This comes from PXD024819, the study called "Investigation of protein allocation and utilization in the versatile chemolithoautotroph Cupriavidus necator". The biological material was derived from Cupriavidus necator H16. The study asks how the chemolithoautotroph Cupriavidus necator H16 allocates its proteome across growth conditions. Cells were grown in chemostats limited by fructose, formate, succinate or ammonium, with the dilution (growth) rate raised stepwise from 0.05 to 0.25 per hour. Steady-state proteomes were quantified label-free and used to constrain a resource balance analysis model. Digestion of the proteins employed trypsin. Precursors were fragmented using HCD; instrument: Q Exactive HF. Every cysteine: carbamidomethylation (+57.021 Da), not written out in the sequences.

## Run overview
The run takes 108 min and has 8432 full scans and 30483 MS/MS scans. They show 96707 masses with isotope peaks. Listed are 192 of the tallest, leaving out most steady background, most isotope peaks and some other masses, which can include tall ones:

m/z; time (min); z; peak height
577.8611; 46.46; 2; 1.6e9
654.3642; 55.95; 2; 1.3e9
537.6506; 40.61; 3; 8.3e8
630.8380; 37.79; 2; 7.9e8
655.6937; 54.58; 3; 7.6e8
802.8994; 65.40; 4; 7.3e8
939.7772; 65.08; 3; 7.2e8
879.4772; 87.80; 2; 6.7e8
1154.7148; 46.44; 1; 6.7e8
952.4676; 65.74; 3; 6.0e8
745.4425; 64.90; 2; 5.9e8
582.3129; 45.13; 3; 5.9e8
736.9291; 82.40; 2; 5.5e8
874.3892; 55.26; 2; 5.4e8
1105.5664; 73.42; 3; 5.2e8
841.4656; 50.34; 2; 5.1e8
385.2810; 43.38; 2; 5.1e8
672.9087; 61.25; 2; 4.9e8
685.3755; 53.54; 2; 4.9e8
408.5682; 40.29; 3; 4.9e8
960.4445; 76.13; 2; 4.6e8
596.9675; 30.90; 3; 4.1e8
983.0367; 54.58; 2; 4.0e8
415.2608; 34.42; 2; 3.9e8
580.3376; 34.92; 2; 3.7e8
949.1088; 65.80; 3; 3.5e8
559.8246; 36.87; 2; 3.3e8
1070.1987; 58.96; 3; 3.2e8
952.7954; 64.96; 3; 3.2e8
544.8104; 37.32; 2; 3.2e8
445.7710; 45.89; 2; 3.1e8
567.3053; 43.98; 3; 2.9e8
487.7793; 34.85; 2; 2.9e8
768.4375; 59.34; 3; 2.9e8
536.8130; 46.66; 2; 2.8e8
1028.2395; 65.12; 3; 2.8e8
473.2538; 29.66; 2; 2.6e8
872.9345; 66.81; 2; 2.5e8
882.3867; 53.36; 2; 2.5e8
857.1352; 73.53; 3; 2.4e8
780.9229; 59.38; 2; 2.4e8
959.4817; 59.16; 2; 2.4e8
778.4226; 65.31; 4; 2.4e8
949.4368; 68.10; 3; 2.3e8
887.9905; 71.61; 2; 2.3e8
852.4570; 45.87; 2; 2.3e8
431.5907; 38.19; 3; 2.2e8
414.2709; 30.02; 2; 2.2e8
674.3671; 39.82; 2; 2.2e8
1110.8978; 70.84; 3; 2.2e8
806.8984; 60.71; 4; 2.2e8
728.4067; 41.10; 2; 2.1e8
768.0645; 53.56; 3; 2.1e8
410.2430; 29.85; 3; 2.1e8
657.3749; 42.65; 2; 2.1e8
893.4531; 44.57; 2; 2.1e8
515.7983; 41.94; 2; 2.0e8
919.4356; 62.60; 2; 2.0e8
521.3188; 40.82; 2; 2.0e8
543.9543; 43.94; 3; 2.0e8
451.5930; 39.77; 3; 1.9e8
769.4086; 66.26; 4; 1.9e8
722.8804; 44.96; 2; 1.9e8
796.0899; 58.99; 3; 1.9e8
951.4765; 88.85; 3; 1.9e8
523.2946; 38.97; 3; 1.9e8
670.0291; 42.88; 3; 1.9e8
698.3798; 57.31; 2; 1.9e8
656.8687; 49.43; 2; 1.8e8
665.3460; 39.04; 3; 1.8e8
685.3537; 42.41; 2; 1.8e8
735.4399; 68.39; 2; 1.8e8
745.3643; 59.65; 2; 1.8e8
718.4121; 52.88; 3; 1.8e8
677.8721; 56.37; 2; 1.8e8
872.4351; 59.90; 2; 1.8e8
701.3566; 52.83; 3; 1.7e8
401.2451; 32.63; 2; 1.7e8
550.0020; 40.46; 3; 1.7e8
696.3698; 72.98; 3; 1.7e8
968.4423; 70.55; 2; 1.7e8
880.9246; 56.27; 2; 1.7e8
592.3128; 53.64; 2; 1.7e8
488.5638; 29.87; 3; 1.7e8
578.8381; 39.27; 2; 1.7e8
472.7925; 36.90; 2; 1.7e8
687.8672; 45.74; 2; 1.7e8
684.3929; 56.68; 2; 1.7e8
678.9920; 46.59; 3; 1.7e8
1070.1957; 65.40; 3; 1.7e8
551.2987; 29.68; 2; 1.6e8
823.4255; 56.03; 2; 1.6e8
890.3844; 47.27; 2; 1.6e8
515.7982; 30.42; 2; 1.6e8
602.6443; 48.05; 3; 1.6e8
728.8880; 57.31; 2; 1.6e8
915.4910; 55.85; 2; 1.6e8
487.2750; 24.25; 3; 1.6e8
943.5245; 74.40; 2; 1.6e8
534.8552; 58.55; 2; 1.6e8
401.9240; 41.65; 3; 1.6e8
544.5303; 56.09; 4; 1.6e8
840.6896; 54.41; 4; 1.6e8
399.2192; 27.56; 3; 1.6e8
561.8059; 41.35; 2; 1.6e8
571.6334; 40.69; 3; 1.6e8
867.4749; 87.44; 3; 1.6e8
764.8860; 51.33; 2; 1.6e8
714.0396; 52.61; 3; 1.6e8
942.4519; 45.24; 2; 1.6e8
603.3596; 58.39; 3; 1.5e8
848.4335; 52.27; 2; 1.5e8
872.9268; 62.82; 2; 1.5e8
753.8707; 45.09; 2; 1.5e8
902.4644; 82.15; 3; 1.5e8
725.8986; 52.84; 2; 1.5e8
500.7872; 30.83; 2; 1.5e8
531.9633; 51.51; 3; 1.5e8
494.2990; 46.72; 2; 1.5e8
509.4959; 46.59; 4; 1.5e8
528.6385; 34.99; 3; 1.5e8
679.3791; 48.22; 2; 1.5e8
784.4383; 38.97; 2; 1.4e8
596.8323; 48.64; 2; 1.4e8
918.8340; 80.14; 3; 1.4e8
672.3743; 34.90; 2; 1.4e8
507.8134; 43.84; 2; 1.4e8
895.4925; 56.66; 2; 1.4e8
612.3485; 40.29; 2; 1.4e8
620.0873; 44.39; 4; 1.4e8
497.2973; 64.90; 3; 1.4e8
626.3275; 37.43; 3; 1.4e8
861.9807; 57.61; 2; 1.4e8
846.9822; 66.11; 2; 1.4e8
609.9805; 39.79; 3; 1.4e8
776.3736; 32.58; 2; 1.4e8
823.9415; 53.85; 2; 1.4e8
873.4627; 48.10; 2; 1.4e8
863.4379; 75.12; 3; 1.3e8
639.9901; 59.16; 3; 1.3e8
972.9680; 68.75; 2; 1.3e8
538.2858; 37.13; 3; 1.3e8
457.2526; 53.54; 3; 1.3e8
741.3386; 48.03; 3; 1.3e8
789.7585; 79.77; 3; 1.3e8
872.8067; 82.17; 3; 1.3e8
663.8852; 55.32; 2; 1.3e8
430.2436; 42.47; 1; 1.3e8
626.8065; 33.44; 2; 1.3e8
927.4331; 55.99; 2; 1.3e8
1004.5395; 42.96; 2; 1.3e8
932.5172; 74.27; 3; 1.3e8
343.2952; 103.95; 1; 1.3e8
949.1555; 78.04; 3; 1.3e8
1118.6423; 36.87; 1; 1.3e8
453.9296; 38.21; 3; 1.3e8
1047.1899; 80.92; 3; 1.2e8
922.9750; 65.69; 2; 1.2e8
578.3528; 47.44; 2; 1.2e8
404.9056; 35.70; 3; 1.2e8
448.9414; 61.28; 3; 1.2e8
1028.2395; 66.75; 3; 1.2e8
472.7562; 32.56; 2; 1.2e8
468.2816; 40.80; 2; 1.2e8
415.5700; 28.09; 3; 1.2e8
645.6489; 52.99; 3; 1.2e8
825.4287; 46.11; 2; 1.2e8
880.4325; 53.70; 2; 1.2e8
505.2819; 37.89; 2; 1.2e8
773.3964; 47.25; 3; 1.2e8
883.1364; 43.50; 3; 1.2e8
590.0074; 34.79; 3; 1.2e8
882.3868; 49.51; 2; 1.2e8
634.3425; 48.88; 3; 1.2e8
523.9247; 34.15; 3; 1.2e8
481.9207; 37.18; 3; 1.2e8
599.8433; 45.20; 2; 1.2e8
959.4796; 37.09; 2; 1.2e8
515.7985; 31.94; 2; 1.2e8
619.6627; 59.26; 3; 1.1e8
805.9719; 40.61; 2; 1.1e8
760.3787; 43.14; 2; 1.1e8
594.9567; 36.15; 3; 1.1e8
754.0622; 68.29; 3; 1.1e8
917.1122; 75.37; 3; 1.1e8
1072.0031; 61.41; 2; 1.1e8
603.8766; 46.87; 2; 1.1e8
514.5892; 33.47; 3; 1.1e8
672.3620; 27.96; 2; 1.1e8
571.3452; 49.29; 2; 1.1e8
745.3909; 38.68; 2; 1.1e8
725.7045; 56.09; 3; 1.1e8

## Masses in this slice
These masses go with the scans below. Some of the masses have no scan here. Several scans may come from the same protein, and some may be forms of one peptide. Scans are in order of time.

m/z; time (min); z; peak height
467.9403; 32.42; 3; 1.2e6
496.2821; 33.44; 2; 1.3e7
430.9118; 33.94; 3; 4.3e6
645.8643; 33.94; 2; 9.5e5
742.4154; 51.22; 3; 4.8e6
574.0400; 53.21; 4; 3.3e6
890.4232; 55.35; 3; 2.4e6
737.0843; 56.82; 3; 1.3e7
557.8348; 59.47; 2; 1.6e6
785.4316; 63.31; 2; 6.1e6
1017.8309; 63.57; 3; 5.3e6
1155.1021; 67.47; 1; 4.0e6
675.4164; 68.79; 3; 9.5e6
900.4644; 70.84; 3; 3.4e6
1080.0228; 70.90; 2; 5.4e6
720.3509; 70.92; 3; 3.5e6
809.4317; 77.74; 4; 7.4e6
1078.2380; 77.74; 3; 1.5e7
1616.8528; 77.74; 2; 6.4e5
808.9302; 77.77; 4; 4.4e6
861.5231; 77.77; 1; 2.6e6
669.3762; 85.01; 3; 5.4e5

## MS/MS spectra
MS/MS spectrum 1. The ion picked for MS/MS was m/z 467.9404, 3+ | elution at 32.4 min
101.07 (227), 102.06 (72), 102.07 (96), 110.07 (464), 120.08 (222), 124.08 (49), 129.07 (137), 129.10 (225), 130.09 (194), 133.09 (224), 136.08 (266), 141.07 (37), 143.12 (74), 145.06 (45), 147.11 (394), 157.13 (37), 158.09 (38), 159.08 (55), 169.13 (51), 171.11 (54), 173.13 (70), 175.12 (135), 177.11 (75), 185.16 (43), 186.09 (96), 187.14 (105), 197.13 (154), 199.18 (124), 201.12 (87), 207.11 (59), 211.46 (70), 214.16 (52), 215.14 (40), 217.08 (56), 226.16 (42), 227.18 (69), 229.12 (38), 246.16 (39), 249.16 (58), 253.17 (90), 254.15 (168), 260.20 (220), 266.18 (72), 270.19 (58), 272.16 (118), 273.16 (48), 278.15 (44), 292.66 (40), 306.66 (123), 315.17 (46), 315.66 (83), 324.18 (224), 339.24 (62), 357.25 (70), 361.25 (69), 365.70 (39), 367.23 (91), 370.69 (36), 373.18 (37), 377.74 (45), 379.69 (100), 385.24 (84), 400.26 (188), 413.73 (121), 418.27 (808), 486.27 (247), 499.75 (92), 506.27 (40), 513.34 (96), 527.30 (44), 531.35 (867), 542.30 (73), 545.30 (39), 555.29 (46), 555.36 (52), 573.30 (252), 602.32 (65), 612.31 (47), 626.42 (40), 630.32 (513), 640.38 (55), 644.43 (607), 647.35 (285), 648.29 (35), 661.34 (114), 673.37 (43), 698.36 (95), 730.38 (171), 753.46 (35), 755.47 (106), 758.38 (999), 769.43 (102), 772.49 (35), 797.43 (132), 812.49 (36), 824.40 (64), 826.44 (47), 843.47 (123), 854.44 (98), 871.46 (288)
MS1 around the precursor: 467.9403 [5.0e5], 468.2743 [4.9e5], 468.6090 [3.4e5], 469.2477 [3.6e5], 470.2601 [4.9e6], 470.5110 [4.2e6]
Annotated peaks: 147.11 [y1 +K] | 260.20 [y2 +I] | 361.25 [y3 +T] | 418.27 [y4 +G] | 531.35 [y5 +L] | 266.18 [y5++] | 644.43 [y6 +L] | 772.49 [y7 +Q] | 270.19 [b2 +IR] | 486.27 [b4 +TD] | 573.30 [b5 +S] | 630.32 [b6 +G] | 315.66 [b6++] | 758.38 [b7 +Q] | 379.69 [b7++] | 871.46 [b8 +L] | 129.10 [y1-H2O] | 130.09 [y1-NH3] | 400.26 [y4-H2O] | 201.12 [y4-NH3++] | 513.34 [y5-H2O] | 626.42 [y6-H2O] | 755.47 [y7-NH3] | 377.74 [y7-H2O++] | 812.49 [y8-NH3] | 253.17 [b2-NH3] | 555.29 [b5-H2O] | 278.15 [b5-H2O++] | 612.31 [b6-H2O] | 306.66 [b6-H2O++] | 370.69 [b7-H2O++] | 854.44 [b8-NH3] | 545.30 [a5] | 602.32 [a6] | 730.38 [a7] | 843.47 [a8] | 141.07 [GT-H2O internal] | 143.12 [LG-CO internal] | 145.06 [SG internal] | 158.09 [GQ-CO internal] | 159.08 [GT internal] | 171.11 [LG internal] | 186.09 [GQ internal] | 187.14 [TI-CO internal] | 197.13 [TI-H2O internal] | 199.18 [LL-CO internal] | 215.14 [TI internal] | 217.08 [TD internal] | 227.18 [LL internal] | 254.15 [LGT-H2O internal] | 272.16 [LGT internal] | 373.18 [RTD internal] | 385.24 [LLGT internal] | 101.07 [imm. Q]
Top hit: IRTDSGQLLGTIK (99%)
From: Chromosome partitioning protein ParB (parB3, Q0K5B4)

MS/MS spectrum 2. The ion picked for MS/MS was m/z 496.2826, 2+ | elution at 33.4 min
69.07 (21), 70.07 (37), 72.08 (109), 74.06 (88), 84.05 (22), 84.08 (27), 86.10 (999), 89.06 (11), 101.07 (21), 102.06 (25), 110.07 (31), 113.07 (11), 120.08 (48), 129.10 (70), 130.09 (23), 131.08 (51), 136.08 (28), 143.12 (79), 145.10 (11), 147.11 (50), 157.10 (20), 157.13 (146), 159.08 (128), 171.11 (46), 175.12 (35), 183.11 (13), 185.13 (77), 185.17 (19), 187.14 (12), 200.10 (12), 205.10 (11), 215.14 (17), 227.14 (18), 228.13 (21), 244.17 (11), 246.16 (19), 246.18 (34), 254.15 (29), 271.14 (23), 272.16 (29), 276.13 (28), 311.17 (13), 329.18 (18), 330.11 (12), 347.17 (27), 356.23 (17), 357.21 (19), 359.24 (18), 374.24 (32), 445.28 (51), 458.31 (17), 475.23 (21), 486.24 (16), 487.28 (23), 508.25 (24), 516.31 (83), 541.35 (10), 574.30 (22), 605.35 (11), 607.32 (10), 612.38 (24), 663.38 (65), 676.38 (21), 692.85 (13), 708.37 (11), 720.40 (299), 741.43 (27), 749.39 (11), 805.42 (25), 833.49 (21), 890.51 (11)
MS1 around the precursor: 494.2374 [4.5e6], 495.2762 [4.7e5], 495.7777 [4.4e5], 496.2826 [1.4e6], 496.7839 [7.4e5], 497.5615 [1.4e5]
Annotated peaks: 147.11 [y1 +K] | 246.18 [y2 +V] | 374.24 [y3 +Q] | 445.28 [y4 +A] | 516.31 [y5 +A] | 663.38 [y6 +F] | 720.40 [y7 +G] | 833.49 [y8 +I] | 890.51 [y9 +G] | 159.08 [b2 +TG] | 272.16 [b3 +I] | 329.18 [b4 +G] | 129.10 [y1-H2O] | 130.09 [y1-NH3] | 356.23 [y3-H2O] | 357.21 [y3-NH3] | 254.15 [b3-H2O] | 311.17 [b4-H2O] | 74.06 [a1] | 131.08 [a2] | 244.17 [a3] | 487.28 [prec-H2O++] | 143.12 [GI-CO internal] | 171.11 [GI internal] | 200.10 [AQ internal] | 205.10 [GF internal] | 228.13 [QV internal] | 271.14 [AAQ internal] | 276.13 [GFA internal] | 347.17 [GFAA internal] | 72.08 [imm. V] | 84.05 [imm. Q-NH3] | 84.08 [imm. K-NH3] | 86.10 [imm. L/I] | 101.07 [imm. Q] | 120.08 [imm. F]
Top hit: TGIGFAAQVK (99%)
From: ATP-dependent Clp protease ATP-binding subunit ClpX (clpX, Q0KBK3)

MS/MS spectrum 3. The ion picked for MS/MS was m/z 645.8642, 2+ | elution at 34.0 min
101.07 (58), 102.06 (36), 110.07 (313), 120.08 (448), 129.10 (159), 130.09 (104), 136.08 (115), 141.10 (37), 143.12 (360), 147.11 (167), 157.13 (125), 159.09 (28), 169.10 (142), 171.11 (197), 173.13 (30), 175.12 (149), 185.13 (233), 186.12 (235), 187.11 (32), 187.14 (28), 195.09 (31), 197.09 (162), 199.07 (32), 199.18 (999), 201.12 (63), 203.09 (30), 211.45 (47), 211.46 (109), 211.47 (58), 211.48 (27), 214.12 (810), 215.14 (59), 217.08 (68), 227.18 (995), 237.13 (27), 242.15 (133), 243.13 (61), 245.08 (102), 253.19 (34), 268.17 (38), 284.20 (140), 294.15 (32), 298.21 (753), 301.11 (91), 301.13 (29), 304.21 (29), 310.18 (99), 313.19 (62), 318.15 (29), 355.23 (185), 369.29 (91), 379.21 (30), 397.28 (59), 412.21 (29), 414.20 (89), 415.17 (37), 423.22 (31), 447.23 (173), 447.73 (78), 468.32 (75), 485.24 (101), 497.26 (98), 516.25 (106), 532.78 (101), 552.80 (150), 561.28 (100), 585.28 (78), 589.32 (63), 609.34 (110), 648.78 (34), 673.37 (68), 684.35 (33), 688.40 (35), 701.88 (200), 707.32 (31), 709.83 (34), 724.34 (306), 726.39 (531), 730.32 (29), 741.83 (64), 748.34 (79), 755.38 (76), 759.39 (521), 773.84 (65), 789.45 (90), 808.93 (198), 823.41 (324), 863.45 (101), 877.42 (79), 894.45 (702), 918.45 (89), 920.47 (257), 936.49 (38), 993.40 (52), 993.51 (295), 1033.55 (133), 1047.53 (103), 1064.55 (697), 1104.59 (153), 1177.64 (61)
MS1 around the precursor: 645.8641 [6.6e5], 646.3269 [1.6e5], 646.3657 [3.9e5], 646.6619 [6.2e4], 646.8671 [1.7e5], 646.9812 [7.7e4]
Annotated peaks: 147.11 [y1 +K] | 310.18 [y2 +Y] | 447.23 [y3 +H] | 561.28 [y4 +N] | 724.34 [y5 +Y] | 823.41 [y6 +V] | 412.21 [y6++] | 894.45 [y7 +A] | 447.73 [y7++] | 993.51 [y8 +V] | 497.26 [y8++] | 1064.55 [y9 +A] | 532.78 [y9++] | 1177.64 [y10 +L] | 589.32 [y10++] | 227.18 [b2 +IL] | 298.21 [b3 +A] | 397.28 [b4 +V] | 468.32 [b5 +A] | 129.10 [y1-H2O] | 130.09 [y1-NH3] | 707.32 [y5-NH3] | 877.42 [y7-NH3] | 1047.53 [y9-NH3] | 199.18 [a2] | 369.29 [a4] | 143.12 [AV-CO internal] | 157.13 [LA-CO internal] | 171.11 [AV internal] | 185.13 [LA internal] | 242.15 [AVA internal] | 284.20 [LAV internal] | 301.13 [HY internal] | 355.23 [LAVA internal] | 415.17 [YNH internal] | 110.07 [imm. H] | 136.08 [imm. Y]
Top hit: ILAVAVYNHYK (99%)
From: ATP-dependent Clp protease ATP-binding subunit ClpX (clpX, Q0KBK3)

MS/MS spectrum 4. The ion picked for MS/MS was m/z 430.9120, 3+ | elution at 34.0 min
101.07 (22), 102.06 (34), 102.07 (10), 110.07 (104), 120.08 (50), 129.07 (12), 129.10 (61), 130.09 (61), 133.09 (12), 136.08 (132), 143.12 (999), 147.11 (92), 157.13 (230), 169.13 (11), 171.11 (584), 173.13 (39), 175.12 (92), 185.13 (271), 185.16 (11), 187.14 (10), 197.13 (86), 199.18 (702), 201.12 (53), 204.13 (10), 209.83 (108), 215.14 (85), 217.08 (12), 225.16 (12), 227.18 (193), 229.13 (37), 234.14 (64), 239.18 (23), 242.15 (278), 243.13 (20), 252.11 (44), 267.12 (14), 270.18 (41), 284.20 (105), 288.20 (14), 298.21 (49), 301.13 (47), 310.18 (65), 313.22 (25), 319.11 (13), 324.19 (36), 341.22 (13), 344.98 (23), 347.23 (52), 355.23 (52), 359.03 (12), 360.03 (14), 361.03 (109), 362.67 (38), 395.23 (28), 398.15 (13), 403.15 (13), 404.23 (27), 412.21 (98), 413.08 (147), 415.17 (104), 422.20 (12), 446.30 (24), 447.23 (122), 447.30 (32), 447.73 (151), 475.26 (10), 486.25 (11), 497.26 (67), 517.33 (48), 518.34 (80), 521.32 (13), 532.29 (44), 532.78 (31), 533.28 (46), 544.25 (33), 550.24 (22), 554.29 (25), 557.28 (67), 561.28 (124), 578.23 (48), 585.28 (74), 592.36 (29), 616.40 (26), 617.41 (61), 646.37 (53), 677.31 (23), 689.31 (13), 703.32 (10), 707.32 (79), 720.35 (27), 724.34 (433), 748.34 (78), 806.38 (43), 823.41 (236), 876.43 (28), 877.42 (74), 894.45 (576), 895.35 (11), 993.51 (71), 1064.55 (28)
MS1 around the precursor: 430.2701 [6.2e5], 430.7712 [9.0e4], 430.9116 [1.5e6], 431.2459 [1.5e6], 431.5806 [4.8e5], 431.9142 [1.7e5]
Same neutral mass as scan 3, at another charge and at about the same time. Shared peaks include that scan's y6, y6++, y7, y7++, y8, y8++, y9 and y9++.
Annotated peaks: 147.11 [y1 +K] | 310.18 [y2 +Y] | 447.23 [y3 +H] | 561.28 [y4 +N] | 724.34 [y5 +Y] | 362.67 [y5++] | 823.41 [y6 +V] | 412.21 [y6++] | 894.45 [y7 +A] | 447.73 [y7++] | 993.51 [y8 +V] | 497.26 [y8++] | 1064.55 [y9 +A] | 532.78 [y9++] | 227.18 [b2 +IL] | 298.21 [b3 +A] | 129.10 [y1-H2O] | 130.09 [y1-NH3] | 544.25 [y4-NH3] | 707.32 [y5-NH3] | 806.38 [y6-NH3] | 877.42 [y7-NH3] | 199.18 [a2] | 143.12 [AV-CO internal] | 157.13 [LA-CO internal] | 171.11 [AV internal] | 185.13 [LA internal] | 242.15 [AVA internal] | 252.11 [NH internal] | 270.18 [VAV internal] | 284.20 [LAV internal] | 301.13 [HY internal] | 341.22 [AVAV internal] | 355.23 [LAVA internal] | 415.17 [YNH internal] | 578.23 [YNHY internal] | 110.07 [imm. H] | 136.08 [imm. Y]
Top hit: ILAVAVYNHYK (99%)
From: ATP-dependent Clp protease ATP-binding subunit ClpX (clpX, Q0KBK3)
Another precursor seems to contribute: ELVAVISK [z=2] - 234.14 [y2] | 243.13 [b2] | 347.23 [y3] | 446.30 [y4] | 517.33 [y5] | 616.40 [y6]

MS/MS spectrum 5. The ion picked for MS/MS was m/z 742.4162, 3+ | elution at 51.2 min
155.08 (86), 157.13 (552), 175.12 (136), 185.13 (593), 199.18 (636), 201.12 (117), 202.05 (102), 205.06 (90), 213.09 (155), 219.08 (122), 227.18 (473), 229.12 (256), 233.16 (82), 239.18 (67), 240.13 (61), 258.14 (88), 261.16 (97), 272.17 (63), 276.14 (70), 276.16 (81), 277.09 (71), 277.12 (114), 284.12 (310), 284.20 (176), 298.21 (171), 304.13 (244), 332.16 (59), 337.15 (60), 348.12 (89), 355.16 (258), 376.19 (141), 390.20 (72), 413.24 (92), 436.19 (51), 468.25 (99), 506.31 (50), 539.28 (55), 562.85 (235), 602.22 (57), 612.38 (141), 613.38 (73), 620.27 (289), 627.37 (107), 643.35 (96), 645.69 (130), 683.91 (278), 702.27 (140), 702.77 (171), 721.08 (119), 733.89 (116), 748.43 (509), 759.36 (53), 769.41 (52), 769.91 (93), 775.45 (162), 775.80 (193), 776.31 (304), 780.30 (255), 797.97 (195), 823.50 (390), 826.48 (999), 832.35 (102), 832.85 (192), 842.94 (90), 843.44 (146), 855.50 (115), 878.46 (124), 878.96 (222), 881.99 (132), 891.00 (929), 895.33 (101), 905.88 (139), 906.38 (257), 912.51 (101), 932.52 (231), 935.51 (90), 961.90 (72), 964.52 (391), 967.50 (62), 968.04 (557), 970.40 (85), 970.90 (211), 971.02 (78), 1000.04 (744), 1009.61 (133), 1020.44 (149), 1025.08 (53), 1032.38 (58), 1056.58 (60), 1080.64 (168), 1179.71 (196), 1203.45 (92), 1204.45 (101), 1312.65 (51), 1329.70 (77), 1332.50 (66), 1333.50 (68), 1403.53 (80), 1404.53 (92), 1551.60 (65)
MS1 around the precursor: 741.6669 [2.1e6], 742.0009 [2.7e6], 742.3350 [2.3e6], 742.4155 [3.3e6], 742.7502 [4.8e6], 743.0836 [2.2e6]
Annotated peaks: 175.12 [y1 +R] | 855.50 [y9] | 506.31 [y10++ +R] | 562.85 [y11++ +I] | 627.37 [y12++ +E] | 683.91 [y13++ +L] | 748.43 [y14++ +E] | 797.97 [y15++ +V] | 826.48 [y16++ +G] | 891.00 [y17++ +E] | 964.52 [y18++ +M(+15.99)] | 643.35 [y18+++] | 1000.04 [y19++ +A] | 1056.58 [y20++ +L] | 227.18 [b2 +LL] | 298.21 [b3 +A] | 612.38 [y6-H2O] | 881.99 [y17-H2O++] | 932.52 [y18-CH4SO++] | 968.04 [y19-CH4SO++] | 199.18 [a2] | 721.08 [prec-CH4SO+++] | 332.16 [LAM(+15.99) internal] | 348.12 [AM(+15.99)E internal]
Top hit: LLAM(+15.99)EGVELEIRPGALSAIAR (99%)
From: ATP-dependent Clp protease ATP-binding subunit ClpX (clpX, Q0KBK3)

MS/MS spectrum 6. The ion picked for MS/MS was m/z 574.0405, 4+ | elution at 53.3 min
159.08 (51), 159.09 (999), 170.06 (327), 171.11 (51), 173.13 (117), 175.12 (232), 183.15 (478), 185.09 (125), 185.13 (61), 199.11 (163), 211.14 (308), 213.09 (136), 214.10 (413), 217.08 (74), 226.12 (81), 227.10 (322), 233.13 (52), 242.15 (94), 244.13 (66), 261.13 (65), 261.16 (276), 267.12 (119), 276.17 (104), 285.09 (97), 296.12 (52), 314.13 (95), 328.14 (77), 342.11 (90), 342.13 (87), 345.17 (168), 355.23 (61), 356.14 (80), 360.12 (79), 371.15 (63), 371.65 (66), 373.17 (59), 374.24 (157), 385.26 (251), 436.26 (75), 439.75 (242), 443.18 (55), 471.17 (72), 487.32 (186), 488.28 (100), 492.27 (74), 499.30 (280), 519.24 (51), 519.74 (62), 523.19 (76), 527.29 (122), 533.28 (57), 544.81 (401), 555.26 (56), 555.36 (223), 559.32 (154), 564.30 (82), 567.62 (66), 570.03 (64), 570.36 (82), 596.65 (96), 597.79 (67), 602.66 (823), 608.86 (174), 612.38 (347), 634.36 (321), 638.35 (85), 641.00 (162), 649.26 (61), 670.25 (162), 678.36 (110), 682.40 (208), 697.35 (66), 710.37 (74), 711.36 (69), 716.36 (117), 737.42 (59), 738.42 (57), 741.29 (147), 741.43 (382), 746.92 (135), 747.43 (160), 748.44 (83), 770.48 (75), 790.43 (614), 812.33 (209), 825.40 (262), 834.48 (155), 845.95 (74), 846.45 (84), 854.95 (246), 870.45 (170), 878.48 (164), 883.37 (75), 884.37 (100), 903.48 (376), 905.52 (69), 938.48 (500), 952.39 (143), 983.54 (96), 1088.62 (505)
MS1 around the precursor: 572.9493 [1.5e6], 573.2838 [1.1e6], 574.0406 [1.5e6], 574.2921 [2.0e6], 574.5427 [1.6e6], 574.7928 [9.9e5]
Annotated peaks: 175.12 [y1 +R] | 385.26 [y3 +PL] | 499.30 [y4 +N] | 612.38 [y5 +L] | 741.43 [y6 +E] | 878.48 [y7 +H] | 439.75 [y7++] | 1088.62 [y9 +PL] | 544.81 [y9++] | 608.86 [y10++ +K] | 682.40 [y11++ +F] | 746.92 [y12++ +E] | 790.43 [y13++ +S] | 527.29 [y13+++] | 854.95 [y14++ +E] | 903.48 [y15++ +P] | 602.66 [y15+++] | 641.00 [y16+++ +D] | 373.17 [b2 +WW] | 845.95 [y14-H2O++] | 846.45 [y14-NH3++] | 345.17 [a2] | 183.15 [PL-CO internal] | 185.09 [DP-CO internal] | 199.11 [PE-CO internal] | 211.14 [PL internal] | 213.09 [DP internal] | 217.08 [ES internal] | 227.10 [PE internal] | 276.17 [FK internal] | 296.12 [PES-H2O internal] | 314.13 [PES internal] | 443.18 [PESE internal] | 159.09 [imm. W]
Top hit: WWDPESEFKPLHELNPLR (99%)
From: Ubiquinone biosynthesis O-methyltransferase (ubiG, Q0KDI7)

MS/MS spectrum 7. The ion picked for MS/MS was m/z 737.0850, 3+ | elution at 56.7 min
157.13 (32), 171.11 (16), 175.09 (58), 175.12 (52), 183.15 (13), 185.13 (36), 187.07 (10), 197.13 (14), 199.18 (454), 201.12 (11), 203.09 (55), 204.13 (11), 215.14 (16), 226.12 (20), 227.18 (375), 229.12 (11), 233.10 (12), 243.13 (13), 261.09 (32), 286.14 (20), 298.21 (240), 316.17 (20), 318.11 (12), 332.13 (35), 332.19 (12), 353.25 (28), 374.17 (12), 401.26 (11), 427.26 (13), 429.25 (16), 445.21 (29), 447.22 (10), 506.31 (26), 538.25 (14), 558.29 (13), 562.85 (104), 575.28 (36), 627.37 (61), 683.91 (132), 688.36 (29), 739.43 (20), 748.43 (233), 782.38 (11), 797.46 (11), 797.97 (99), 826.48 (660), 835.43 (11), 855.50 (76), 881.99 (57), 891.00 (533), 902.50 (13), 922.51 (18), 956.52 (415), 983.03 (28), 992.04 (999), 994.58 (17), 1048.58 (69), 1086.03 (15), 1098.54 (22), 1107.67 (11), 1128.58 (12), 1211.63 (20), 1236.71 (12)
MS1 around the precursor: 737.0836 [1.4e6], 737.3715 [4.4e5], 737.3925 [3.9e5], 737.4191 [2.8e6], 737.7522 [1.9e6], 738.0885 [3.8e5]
Compared with scan 5, this peptide measures about 15.99 Da lighter. Recurring here: scan 5's y10++, y11++, y12++, y13++, y14++, y15++, y16++ and y17++. Shifted by that mass, divided by the ion's charge: scan 5's y19++ to 992.04, y20++ to 1048.58.
Annotated peaks: 175.12 [y1 +R] | 855.50 [y9] | 506.31 [y10++ +R] | 562.85 [y11++ +I] | 627.37 [y12++ +E] | 683.91 [y13++ +L] | 748.43 [y14++ +E] | 797.97 [y15++ +V] | 826.48 [y16++ +G] | 891.00 [y17++ +E] | 992.04 [y19++ +AM] | 1048.58 [y20++ +L] | 227.18 [b2 +LL] | 298.21 [b3 +A] | 429.25 [b4 +M] | 558.29 [b5 +E] | 956.52 [b9] | 994.58 [y10-NH3] | 1107.67 [y11-NH3] | 1236.71 [y12-NH3] | 739.43 [y14-H2O++] | 881.99 [y17-H2O++] | 983.03 [y19-H2O++] | 199.18 [a2] | 401.26 [a4] | 157.13 [LA-CO internal] | 175.09 [AM-CO internal] | 185.13 [LA internal] | 187.07 [EG internal] | 201.12 [LS internal] | 203.09 [AM internal] | 215.14 [EL-CO internal] | 226.12 [PGA internal] | 229.12 [VE internal] | 233.10 [ME-CO internal] | 243.13 [EL internal] | 261.09 [ME internal] | 286.14 [EGV internal] | 316.17 [LAM internal] | 318.11 [MEG internal] | 332.13 [AME internal] | 445.21 [LAME internal]
Top hit: LLAMEGVELEIRPGALSAIAR (99%)
From: ATP-dependent Clp protease ATP-binding subunit ClpX (clpX, Q0KBK3)

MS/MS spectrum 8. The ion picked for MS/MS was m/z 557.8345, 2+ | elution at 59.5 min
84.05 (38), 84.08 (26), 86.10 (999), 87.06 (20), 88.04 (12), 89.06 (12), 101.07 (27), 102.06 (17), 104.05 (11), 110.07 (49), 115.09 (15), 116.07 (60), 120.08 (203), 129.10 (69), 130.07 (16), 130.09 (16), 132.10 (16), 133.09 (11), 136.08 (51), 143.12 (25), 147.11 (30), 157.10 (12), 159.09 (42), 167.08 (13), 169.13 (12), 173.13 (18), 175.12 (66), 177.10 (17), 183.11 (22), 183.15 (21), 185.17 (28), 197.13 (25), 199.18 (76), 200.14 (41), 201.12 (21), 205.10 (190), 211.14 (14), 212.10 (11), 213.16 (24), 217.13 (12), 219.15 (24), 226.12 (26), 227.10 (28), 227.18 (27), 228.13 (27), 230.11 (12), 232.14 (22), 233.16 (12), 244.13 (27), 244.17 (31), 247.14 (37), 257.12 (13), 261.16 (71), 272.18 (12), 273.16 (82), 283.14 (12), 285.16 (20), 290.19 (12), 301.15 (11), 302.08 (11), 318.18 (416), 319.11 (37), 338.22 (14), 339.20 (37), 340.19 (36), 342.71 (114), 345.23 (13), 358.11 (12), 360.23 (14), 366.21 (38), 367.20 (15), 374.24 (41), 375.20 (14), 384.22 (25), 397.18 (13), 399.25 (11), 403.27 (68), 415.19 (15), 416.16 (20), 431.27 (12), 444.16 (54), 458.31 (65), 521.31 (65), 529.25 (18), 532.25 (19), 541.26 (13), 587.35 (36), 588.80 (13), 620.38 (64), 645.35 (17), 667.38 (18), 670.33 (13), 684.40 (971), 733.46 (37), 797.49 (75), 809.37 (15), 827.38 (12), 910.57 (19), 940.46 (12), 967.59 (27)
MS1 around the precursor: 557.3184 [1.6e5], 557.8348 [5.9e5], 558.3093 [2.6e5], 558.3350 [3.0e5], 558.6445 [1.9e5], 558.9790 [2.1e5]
Annotated peaks: 175.12 [y1 +R] | 232.14 [y2 +G] | 345.23 [y3 +I] | 458.31 [y4 +L] | 587.35 [y5 +E] | 684.40 [y6 +P] | 342.71 [y6++] | 797.49 [y7 +I] | 399.25 [y7++] | 910.57 [y8 +L] | 967.59 [y9 +G] | 205.10 [b2 +FG] | 318.18 [b3 +L] | 431.27 [b4 +I] | 667.38 [y6-NH3] | 177.10 [a2] | 290.19 [a3] | 403.27 [a4] | 183.15 [IP-CO internal] | 199.18 [LI-CO internal] | 211.14 [IP internal] | 227.10 [PE internal] | 227.18 [LI internal] | 340.19 [IPE internal] | 84.05 [imm. E-H2O] | 86.10 [imm. L/I] | 102.06 [imm. E] | 120.08 [imm. F]
Top hit: FGLIPELIGR (99%)
From: ATP-dependent Clp protease ATP-binding subunit ClpX (clpX, Q0KBK3)

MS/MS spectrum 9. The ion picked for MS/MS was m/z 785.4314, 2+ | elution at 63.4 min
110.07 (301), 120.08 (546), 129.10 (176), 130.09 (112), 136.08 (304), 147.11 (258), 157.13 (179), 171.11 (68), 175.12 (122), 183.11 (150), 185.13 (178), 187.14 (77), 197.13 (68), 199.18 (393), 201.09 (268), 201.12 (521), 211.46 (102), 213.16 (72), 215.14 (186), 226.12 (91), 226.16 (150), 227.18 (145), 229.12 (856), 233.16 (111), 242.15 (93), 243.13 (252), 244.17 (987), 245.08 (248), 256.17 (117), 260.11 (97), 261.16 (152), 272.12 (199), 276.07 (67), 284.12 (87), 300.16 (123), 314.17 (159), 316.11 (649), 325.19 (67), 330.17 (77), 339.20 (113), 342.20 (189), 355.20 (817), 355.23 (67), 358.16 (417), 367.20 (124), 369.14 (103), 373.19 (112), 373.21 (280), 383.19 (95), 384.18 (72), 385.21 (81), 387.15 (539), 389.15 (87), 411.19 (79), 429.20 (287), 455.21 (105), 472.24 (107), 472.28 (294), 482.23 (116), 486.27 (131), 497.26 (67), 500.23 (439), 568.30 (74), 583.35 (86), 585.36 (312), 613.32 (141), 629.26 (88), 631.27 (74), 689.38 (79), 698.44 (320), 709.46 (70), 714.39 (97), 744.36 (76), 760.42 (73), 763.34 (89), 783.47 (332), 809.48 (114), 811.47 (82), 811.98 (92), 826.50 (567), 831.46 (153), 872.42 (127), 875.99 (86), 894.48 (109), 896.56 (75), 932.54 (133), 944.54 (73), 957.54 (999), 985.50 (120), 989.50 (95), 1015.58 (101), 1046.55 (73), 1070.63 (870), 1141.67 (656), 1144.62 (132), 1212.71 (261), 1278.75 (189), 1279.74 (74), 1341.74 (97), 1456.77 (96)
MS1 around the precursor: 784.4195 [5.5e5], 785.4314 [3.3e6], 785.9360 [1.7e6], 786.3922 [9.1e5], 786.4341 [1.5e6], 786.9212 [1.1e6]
Annotated peaks: 147.11 [y1 +K] | 244.17 [y2 +P] | 373.21 [y3 +E] | 472.28 [y4 +V] | 585.36 [y5 +L] | 698.44 [y6 +I] | 826.50 [y7 +Q] | 957.54 [y8 +M] | 1070.63 [y9 +L] | 1141.67 [y10 +A] | 1212.71 [y11 +A] | 1341.74 [y12 +E] | 1456.77 [y13 +D] | 229.12 [b2 +LD] | 358.16 [b3 +E] | 429.20 [b4 +A] | 500.23 [b5 +A] | 613.32 [b6 +L] | 744.36 [b7 +M] | 872.42 [b8 +Q] | 985.50 [b9 +I] | 129.10 [y1-H2O] | 130.09 [y1-NH3] | 226.16 [y2-H2O] | 355.20 [y3-H2O] | 809.48 [y7-NH3] | 411.19 [b4-H2O] | 482.23 [b5-H2O] | 201.12 [a2] | 330.17 [a3] | 472.24 [a5] | 157.13 [AL-CO internal] | 185.13 [AL internal] | 199.18 [IL-CO internal] | 201.09 [EA internal] | 213.16 [LV internal] | 227.18 [IL internal] | 242.15 [QI internal] | 245.08 [DE internal] | 256.17 [AAL internal] | 260.11 [MQ internal] | 272.12 [EAA internal] | 316.11 [DEA internal] | 342.20 [LVE internal] | 355.23 [QIL internal] | 373.19 [LMQ internal] | 385.21 [EAAL internal] | 387.15 [DEAA internal] | 486.27 [LMQI internal]
Top hit: LDEAALMQILVEPK (99%)
From: ATP-dependent Clp protease ATP-binding subunit ClpX (clpX, Q0KBK3)

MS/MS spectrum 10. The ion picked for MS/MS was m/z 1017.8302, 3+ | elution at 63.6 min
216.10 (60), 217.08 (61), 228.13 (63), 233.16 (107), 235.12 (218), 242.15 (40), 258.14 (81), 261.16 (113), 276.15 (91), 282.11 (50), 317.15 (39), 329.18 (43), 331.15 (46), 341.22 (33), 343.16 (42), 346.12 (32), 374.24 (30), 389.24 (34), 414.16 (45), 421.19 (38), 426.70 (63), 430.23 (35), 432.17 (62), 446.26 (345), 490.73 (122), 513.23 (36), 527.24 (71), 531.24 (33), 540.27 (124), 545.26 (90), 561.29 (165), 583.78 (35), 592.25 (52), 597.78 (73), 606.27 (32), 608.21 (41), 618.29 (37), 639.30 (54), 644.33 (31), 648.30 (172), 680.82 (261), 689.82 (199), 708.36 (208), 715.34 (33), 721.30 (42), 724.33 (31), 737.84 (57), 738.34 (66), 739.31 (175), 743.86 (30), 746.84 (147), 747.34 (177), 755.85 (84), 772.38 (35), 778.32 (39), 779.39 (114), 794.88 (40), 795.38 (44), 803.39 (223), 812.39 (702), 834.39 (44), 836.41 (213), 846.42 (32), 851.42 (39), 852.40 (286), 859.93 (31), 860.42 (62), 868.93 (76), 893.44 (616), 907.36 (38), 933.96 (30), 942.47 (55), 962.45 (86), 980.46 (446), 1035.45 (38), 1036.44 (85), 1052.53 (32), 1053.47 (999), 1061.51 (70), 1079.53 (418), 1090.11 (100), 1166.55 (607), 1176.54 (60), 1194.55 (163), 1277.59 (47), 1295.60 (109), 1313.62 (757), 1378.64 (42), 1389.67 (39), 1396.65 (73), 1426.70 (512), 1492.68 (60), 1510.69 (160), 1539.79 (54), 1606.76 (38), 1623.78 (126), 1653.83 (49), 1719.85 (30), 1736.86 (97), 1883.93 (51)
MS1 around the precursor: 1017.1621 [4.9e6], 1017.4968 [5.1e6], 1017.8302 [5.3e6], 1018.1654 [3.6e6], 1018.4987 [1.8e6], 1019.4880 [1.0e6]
Annotated peaks: 276.15 [y2 +EK] | 389.24 [y3 +L] | 446.26 [y4 +G] | 561.29 [y5 +D] | 708.36 [y6 +F] | 779.39 [y7 +A] | 836.41 [y8 +G] | 893.44 [y9 +G] | 1053.47 [y10 +C] | 527.24 [y10++] | 1166.55 [y11 +I] | 583.78 [y11++] | 1313.62 [y12 +F] | 1426.70 [y13 +L] | 1539.79 [y14 +I] | 1653.83 [y15 +N] | 235.12 [b2 +HP] | 592.25 [b5 +NQD] | 739.31 [b6 +F] | 852.40 [b7 +L] | 426.70 [b7++] | 980.46 [b8 +Q] | 490.73 [b8++] | 1079.53 [b9 +V] | 540.27 [b9++] | 1194.55 [b10 +D] | 597.78 [b10++] | 1295.60 [b11 +T] | 648.30 [b11++] | 1396.65 [b12 +T] | 1510.69 [b13 +N] | 755.85 [b13++] | 1623.78 [b14 +I] | 812.39 [b14++] | 1736.86 [b15 +L] | 868.93 [b15++] | 1883.93 [b16 +F] | 942.47 [b16++] | 258.14 [y2-H2O] | 1035.45 [y10-H2O] | 1036.44 [y10-NH3] | 331.15 [b3-H2O] | 721.30 [b6-H2O] | 834.39 [b7-H2O] | 962.45 [b8-H2O] | 1061.51 [b9-H2O] | 1176.54 [b10-H2O] | 1277.59 [b11-H2O] | 639.30 [b11-H2O++] | 1378.64 [b12-H2O] | 689.82 [b12-H2O++] | 1492.68 [b13-H2O] | 746.84 [b13-H2O++] | 747.34 [b13-NH3++] | 1606.76 [b14-NH3] | 803.39 [b14-H2O++] | 1719.85 [b15-NH3] | 859.93 [b15-H2O++] | 860.42 [b15-NH3++] | 933.96 [b16-NH3++] | 216.10 [TN internal] | 217.08 [DT internal] | 228.13 [QV internal] | 233.16 [FL-CO internal] | 242.15 [LQ internal] | 261.16 [FL internal] | 317.15 [TTN internal] | 329.18 [TNI internal] | 341.22 [LQV internal] | 343.16 [QVD internal] | 346.12 [CGGA internal] | 374.24 [ILF internal] | 421.19 [FIC internal] | 430.23 [TTNI internal] | 432.17 [DTTN internal] | 715.34 [PNQDFL internal]
Top hit: HPNQDFLQVDTTNILFICGGAFDGLEK picked at isotope +2 (99%)
From: ATP-dependent Clp protease ATP-binding subunit ClpX (clpX, Q0KBK3)

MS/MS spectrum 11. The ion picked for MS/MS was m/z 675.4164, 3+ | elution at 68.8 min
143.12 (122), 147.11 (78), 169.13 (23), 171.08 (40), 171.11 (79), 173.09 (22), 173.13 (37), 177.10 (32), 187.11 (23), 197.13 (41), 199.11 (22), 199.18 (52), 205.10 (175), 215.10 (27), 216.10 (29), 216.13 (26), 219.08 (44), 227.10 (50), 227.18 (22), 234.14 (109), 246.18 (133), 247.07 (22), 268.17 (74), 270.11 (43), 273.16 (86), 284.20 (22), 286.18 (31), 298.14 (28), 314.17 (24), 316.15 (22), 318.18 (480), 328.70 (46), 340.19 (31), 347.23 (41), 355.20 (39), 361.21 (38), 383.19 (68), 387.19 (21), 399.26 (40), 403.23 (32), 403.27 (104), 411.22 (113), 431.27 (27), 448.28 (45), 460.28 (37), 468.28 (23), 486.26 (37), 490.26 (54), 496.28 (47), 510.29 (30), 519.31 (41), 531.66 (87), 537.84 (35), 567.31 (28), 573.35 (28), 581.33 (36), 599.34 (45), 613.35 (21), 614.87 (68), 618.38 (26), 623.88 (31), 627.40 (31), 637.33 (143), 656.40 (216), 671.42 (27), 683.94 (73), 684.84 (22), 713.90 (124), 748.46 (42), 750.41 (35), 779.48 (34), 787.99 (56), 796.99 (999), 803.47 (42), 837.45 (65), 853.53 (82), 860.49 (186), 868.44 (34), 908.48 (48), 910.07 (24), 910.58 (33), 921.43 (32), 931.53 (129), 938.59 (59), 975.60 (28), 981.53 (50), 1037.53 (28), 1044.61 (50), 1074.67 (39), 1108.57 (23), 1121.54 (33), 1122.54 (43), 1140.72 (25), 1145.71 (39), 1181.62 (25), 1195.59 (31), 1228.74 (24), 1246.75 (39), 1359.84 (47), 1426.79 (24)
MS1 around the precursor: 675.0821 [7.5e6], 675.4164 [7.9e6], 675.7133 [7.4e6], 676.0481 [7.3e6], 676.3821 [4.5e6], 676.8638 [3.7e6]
Annotated peaks: 147.11 [y1 +K] | 234.14 [y2 +S] | 347.23 [y3 +L] | 448.28 [y4 +T] | 519.31 [y5 +A] | 618.38 [y6 +V] | 1140.72 [y11] | 627.40 [y12++ +I] | 683.94 [y13++ +L] | 748.46 [y14++ +E] | 796.99 [y15++ +P] | 853.53 [y16++ +I] | 910.07 [y17++ +L] | 938.59 [y18++ +G] | 205.10 [b2 +FG] | 318.18 [b3 +L] | 431.27 [b4 +I] | 216.13 [y2-H2O] | 787.99 [y15-H2O++] | 779.48 [b15-H2O++] | 177.10 [a2] | 403.27 [a4] | 268.17 [ATL-H2O internal] | 284.20 [GLI internal] | 286.18 [ATL internal] | 340.19 [IPE internal] | 468.28 [PVVAT internal] | 510.29 [PELIG internal] | 910.58 [y17++ 13C]
Top hit: FGLIPELIGRLPVVATLSK picked at isotope +1 (99%)
From: ATP-dependent Clp protease ATP-binding subunit ClpX (clpX, Q0KBK3)

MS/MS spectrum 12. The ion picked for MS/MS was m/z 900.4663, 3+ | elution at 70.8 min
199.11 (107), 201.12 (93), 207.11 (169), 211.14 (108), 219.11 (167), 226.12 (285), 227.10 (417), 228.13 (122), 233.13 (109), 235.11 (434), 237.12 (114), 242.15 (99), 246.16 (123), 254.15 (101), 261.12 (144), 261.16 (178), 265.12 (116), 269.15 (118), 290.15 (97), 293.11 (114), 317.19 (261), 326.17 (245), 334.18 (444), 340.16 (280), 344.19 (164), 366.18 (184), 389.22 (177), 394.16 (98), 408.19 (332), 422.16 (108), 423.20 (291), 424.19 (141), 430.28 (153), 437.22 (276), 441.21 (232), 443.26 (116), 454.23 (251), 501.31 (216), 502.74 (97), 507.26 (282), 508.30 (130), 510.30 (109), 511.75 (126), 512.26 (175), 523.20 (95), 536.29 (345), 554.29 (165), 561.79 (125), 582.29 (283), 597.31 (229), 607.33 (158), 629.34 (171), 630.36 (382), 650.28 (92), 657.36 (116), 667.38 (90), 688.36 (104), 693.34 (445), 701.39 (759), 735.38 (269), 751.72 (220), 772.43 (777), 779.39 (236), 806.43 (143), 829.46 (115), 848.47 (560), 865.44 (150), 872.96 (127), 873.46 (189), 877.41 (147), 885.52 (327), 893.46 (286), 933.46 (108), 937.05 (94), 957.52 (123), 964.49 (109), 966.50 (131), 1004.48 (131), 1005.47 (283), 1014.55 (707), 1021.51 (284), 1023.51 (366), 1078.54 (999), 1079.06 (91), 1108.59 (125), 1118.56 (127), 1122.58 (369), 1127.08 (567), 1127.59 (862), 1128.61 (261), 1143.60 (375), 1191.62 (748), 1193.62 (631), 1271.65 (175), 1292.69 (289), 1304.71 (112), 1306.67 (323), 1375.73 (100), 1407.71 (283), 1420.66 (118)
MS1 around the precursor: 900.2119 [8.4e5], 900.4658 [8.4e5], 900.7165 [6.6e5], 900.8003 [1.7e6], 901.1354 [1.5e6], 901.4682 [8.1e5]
Annotated peaks: 246.16 [y2 +AR] | 317.19 [y3 +A] | 430.28 [y4 +L] | 501.31 [y5 +A] | 630.36 [y6 +E] | 701.39 [y7 +A] | 772.43 [y8 +A] | 885.52 [y9 +I] | 443.26 [y9++] | 1143.60 [y11 +EE] | 1306.67 [y12 +Y] | 1407.71 [y13 +T] | 536.29 [b5] | 865.44 [b8 +SLE] | 966.50 [b9 +T] | 1023.51 [b10 +G] | 512.26 [b10++] | 1122.58 [b11 +V] | 561.79 [b11++] | 1193.62 [b12 +A] | 597.31 [b12++] | 1292.69 [b13 +V] | 964.49 [b18++] | 1375.73 [b14-H2O] | 688.36 [b14-H2O++] | 228.13 [GVA internal] | 394.16 [TYE internal] | 422.16 [YEE internal] | 523.20 [TYEE internal]
Top hit: VADLHSLETGVAVTYEEIAAEALAAR (98%)
From: Ubiquinone biosynthesis O-methyltransferase (ubiG, Q0KDI7)

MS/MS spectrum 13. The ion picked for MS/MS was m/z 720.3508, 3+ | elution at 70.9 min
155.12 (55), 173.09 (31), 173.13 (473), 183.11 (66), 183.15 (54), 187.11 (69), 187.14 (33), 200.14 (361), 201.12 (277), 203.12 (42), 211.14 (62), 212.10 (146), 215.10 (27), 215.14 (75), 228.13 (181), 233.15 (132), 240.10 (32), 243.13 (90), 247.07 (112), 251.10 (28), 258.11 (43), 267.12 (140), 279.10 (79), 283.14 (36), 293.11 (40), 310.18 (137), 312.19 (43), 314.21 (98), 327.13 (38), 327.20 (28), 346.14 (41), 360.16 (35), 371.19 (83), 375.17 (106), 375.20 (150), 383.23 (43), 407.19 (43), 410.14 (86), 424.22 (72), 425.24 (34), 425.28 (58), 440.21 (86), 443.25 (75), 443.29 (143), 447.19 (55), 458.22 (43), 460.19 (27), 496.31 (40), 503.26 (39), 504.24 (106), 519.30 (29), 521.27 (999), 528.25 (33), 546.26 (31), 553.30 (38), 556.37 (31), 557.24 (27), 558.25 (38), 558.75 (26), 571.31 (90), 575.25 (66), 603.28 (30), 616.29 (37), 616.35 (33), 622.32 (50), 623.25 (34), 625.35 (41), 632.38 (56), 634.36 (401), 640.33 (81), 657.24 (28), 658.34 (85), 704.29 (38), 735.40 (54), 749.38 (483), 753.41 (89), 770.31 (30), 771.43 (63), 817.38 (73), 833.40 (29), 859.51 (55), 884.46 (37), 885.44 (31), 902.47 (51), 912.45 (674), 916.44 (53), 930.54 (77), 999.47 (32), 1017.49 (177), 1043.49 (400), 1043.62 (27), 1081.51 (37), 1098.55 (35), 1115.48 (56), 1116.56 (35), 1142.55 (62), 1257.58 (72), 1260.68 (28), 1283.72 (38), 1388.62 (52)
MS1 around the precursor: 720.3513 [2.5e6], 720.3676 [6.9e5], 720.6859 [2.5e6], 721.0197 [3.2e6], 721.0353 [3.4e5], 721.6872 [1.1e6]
Annotated peaks: 310.18 [y2 +YK] | 424.22 [y3 +N] | 521.27 [y4 +P] | 634.36 [y5 +L] | 749.38 [y6 +D] | 912.45 [y7 +Y] | 1043.49 [y8 +M] | 1142.55 [y9 +V] | 1257.58 [y10 +D] | 1388.62 [y11 +M] | 201.12 [b2 +SI] | 314.21 [b3 +L] | 443.25 [b4 +E] | 571.31 [b5 +Q] | 658.34 [b6 +S] | 902.47 [b8 +LM] | 1017.49 [b9 +D] | 1116.56 [b10 +V] | 407.19 [y3-NH3] | 503.26 [y4-H2O] | 504.24 [y4-NH3] | 183.11 [b2-H2O] | 425.24 [b4-H2O] | 553.30 [b5-H2O] | 640.33 [b6-H2O] | 753.41 [b7-H2O] | 884.46 [b8-H2O] | 885.44 [b8-NH3] | 999.47 [b9-H2O] | 1098.55 [b10-H2O] | 173.13 [a2] | 183.15 [LP-CO internal] | 187.11 [DV-CO internal] | 211.14 [LP internal] | 212.10 [PN internal] | 215.10 [DV internal] | 215.14 [LE-CO internal] | 240.10 [EQ-H2O internal] | 243.13 [LE internal] | 247.07 [MD internal] | 251.10 [YD-CO internal] | 258.11 [EQ internal] | 279.10 [YD internal] | 346.14 [MDV internal] | 360.16 [LMD internal] | 371.19 [LEQ internal] | 375.17 [PNY internal] | 410.14 [MYD internal] | 440.21 [DLPN internal] | 447.19 [SLMD internal] | 458.22 [LEQS internal]
Top hit: SILEQSLMDVMYDLPNYK (99%)
From: ATP-dependent Clp protease ATP-binding subunit ClpX (clpX, Q0KBK3)

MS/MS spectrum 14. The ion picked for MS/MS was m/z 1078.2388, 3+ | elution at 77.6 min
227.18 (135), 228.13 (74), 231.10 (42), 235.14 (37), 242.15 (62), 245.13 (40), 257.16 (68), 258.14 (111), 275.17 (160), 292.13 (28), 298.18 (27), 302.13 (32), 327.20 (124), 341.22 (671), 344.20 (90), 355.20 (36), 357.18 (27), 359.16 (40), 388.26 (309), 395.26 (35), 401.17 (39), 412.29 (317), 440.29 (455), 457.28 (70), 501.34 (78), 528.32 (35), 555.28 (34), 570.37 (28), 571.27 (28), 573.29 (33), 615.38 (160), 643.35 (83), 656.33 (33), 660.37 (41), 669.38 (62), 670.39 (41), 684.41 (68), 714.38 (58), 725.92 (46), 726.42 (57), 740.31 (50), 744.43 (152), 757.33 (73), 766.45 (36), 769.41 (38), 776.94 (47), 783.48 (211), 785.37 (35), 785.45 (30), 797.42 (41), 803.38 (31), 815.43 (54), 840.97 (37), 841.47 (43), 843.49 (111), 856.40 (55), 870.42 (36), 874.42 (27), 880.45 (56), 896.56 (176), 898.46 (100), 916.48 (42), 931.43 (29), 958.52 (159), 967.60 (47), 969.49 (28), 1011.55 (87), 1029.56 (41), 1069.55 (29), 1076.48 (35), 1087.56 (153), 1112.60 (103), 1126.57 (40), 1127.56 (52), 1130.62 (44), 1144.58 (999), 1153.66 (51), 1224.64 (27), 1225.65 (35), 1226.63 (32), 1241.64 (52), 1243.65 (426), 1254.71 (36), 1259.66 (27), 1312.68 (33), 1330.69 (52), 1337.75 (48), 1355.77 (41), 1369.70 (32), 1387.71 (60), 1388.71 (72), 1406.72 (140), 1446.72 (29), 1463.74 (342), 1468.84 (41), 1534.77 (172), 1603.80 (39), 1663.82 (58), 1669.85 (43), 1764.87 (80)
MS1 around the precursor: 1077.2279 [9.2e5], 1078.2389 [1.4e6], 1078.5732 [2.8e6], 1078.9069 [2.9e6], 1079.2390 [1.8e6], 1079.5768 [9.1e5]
Annotated peaks: 275.17 [y2 +QK] | 388.26 [y3 +I] | 501.34 [y4 +I] | 615.38 [y5 +N] | 744.43 [y6 +E] | 843.49 [y7 +V] | 958.52 [y8 +D] | 1087.56 [y9 +E] | 1144.58 [y10 +G] | 1243.65 [y11 +V] | 1406.72 [y12 +Y] | 1463.74 [y13 +G] | 1534.77 [y14 +A] | 1663.82 [y15 +E] | 1764.87 [y16 +T] | 227.18 [b2 +LL] | 341.22 [b3 +N] | 440.29 [b4 +V] | 684.41 [b6 +PF] | 783.48 [b7 +V] | 896.56 [b8 +I] | 967.60 [b9 +A] | 1153.66 [b11 +DA] | 1254.71 [b12 +T] | 1355.77 [b13 +T] | 1468.84 [b14 +L] | 257.16 [y2-H2O] | 258.14 [y2-NH3] | 726.42 [y6-H2O] | 1069.55 [y9-H2O] | 1126.57 [y10-H2O] | 1127.56 [y10-NH3] | 1225.65 [y11-H2O] | 1226.63 [y11-NH3] | 1388.71 [y12-H2O] | 1446.72 [y13-NH3] | 874.42 [y16-NH3++] | 766.45 [b7-NH3] | 1337.75 [b13-H2O] | 412.29 [a4] | 228.13 [LN internal] | 231.10 [TE internal] | 242.15 [IQ internal] | 245.13 [PF internal] | 292.13 [AGY internal] | 302.13 [TEA internal] | 327.20 [LNV internal] | 344.20 [VPF internal] | 357.18 [ENI internal] | 359.16 [ADAT internal] | 401.17 [VGED internal] | 457.28 [PFVI internal] | 528.32 [PFVIA internal] | 643.35 [PFVIAD internal]
Top hit: LLNVPFVIADATTLTEAGYVGEDVENIIQK (99%)
From: ATP-dependent Clp protease ATP-binding subunit ClpX (clpX, Q0KBK3)

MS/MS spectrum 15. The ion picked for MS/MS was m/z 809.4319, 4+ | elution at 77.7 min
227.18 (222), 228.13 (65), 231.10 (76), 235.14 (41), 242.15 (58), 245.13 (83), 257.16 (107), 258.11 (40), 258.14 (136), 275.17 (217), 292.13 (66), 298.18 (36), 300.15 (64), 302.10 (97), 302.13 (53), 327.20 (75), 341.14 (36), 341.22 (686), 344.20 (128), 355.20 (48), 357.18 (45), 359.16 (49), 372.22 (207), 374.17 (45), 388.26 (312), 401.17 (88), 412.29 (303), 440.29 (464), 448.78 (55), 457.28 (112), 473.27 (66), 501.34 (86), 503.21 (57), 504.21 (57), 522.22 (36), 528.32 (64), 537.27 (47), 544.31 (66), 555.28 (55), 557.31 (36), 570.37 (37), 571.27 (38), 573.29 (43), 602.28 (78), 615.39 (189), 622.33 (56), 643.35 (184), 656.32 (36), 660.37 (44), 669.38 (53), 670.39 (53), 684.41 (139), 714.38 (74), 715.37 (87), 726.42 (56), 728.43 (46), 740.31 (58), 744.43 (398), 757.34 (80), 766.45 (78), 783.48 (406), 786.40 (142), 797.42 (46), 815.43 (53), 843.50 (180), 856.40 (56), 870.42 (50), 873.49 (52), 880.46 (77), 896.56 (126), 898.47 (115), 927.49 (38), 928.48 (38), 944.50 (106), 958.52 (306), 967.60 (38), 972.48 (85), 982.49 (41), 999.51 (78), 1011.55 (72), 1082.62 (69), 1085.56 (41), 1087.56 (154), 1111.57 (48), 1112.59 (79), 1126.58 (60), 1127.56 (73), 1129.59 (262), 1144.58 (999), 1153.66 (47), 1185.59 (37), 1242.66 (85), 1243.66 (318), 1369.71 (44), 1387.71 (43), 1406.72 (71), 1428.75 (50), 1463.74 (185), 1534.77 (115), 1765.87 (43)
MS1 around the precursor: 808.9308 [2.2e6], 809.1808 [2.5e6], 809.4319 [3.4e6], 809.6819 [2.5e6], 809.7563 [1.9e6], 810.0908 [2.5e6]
Annotated peaks: 275.17 [y2 +QK] | 388.26 [y3 +I] | 501.34 [y4 +I] | 615.39 [y5 +N] | 744.43 [y6 +E] | 843.50 [y7 +V] | 958.52 [y8 +D] | 1087.56 [y9 +E] | 1144.58 [y10 +G] | 1243.66 [y11 +V] | 622.33 [y11++] | 1406.72 [y12 +Y] | 1463.74 [y13 +G] | 1534.77 [y14 +A] | 227.18 [b2 +LL] | 341.22 [b3 +N] | 440.29 [b4 +V] | 684.41 [b6 +PF] | 783.48 [b7 +V] | 896.56 [b8 +I] | 967.60 [b9 +A] | 1082.62 [b10 +D] | 1153.66 [b11 +A] | 257.16 [y2-H2O] | 258.14 [y2-NH3] | 726.42 [y6-H2O] | 1126.58 [y10-H2O] | 1127.56 [y10-NH3] | 766.45 [b7-NH3] | 412.29 [a4] | 228.13 [LN internal] | 231.10 [TE internal] | 242.15 [IQ internal] | 245.13 [PF internal] | 258.11 [ADA internal] | 292.13 [AGY internal] | 300.15 [IAD internal] | 302.10 [GED internal] | 302.13 [TEA internal] | 327.20 [LNV internal] | 344.20 [VPF internal] | 357.18 [ENI internal] | 359.16 [ADAT internal] | 401.17 [VGED internal] | 457.28 [PFVI internal] | 528.32 [PFVIA internal] | 643.35 [PFVIAD internal]
Top hit: LLNVPFVIADATTLTEAGYVGEDVENIIQK picked at isotope +2 (99%)
From: ATP-dependent Clp protease ATP-binding subunit ClpX (clpX, Q0KBK3)

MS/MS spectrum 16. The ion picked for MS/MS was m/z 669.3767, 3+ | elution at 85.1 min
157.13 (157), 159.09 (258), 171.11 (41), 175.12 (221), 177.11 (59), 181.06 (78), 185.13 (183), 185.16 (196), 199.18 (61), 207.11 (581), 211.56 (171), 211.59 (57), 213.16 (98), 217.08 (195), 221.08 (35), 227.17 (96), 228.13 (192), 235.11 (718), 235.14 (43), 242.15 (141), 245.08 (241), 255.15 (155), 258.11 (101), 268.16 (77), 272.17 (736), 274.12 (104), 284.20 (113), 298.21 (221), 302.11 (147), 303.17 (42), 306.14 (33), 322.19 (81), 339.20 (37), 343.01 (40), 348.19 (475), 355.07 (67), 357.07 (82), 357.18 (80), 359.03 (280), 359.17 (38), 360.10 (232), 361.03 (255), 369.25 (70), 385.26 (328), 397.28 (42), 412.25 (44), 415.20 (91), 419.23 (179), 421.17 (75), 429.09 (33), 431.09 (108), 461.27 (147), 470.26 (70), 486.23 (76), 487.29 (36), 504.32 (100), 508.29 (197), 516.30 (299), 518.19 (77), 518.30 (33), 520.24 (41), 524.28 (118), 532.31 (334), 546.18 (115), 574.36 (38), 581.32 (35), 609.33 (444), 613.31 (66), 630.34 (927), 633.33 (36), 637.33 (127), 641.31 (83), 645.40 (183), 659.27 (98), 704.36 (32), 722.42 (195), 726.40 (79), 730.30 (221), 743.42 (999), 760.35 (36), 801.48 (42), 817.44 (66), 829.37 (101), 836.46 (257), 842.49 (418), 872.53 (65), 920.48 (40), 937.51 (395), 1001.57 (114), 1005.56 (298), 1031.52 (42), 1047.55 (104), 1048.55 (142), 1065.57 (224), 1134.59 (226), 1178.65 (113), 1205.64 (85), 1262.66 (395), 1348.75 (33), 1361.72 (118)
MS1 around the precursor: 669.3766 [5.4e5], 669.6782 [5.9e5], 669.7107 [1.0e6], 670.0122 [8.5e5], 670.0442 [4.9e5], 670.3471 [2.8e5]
Annotated peaks: 175.12 [y1 +R] | 272.17 [y2 +P] | 385.26 [y3 +L] | 516.30 [y4 +M] | 630.34 [y5 +N] | 743.42 [y6 +L] | 842.49 [y7 +V] | 1005.56 [y8 +Y] | 1134.59 [y9 +E] | 1205.64 [y10 +A] | 1262.66 [y11 +G] | 1361.72 [y12 +V] | 235.11 [b2 +AY] | 348.19 [b3 +L] | 461.27 [b4 +L] | 532.31 [b5 +A] | 645.40 [b6 +I] | 801.48 [b8 +VG] | 872.53 [b9 +A] | 1001.57 [b10 +E] | 255.15 [y2-NH3] | 613.31 [y5-NH3] | 726.40 [y6-NH3] | 207.11 [a2] | 504.32 [a5] | 157.13 [LA-CO internal] | 185.13 [LA internal] | 185.16 [IV-CO internal] | 199.18 [LL-CO internal] | 213.16 [IV internal] | 227.17 [LL internal] | 228.13 [LN internal] | 258.11 [GAE internal] | 284.20 [AIV internal] | 298.21 [LLA internal] | 357.18 [VGAE internal] | 359.17 [LNM internal] | 397.28 [LAIV internal] | 421.17 [GAEY internal]
Top hit: AYLLAIVGAEYVLNMLPR (99%)
From: Ubiquinone biosynthesis O-methyltransferase (ubiG, Q0KDI7)

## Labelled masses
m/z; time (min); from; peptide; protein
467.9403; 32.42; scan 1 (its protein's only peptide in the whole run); IRTDSGQLLGTIK; parB3 (rests on one peptide)
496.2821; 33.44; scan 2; TGIGFAAQVK; clpX
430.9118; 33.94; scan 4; ILAVAVYNHYK; clpX
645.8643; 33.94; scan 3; ILAVAVYNHYK; clpX
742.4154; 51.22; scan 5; LLAM(+15.99)EGVELEIRPGALSAIAR; clpX
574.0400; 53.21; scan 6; WWDPESEFKPLHELNPLR; ubiG
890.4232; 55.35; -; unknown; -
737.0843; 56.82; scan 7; LLAMEGVELEIRPGALSAIAR; clpX
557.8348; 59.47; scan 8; FGLIPELIGR; clpX
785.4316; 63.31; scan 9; LDEAALMQILVEPK; clpX
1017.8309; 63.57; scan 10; HPNQDFLQVDTTNILFICGGAFDGLEK picked at isotope +2; clpX
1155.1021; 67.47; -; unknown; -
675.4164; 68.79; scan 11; FGLIPELIGRLPVVATLSK picked at isotope +1; clpX
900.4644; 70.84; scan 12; VADLHSLETGVAVTYEEIAAEALAAR; ubiG
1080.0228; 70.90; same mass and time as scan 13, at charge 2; SILEQSLMDVMYDLPNYK; clpX
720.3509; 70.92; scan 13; SILEQSLMDVMYDLPNYK; clpX
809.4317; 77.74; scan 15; LLNVPFVIADATTLTEAGYVGEDVENIIQK picked at isotope +2; clpX
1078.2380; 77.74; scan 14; LLNVPFVIADATTLTEAGYVGEDVENIIQK; clpX
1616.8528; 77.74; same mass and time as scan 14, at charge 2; LLNVPFVIADATTLTEAGYVGEDVENIIQK; clpX
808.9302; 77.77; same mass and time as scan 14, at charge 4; LLNVPFVIADATTLTEAGYVGEDVENIIQK; clpX
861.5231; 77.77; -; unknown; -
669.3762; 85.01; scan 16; AYLLAIVGAEYVLNMLPR; ubiG

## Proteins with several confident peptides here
- Scans 2, 3, 4, 5, 7, 8, 9, 10, 11, 13, 14 and 15: 9 peptides of ATP-dependent Clp protease ATP-binding subunit ClpX (clpX, Q0KBK3). These scans cover residues 90-100, 138-167, 233-259, 268-277, 299-331, 341-361 and 375-392 of its 425 residues.
- Scans 6, 12 and 16: 3 peptides of Ubiquinone biosynthesis O-methyltransferase (ubiG, Q0KDI7). These scans cover residues 38-55, 103-128 and 176-193 of its 252 residues.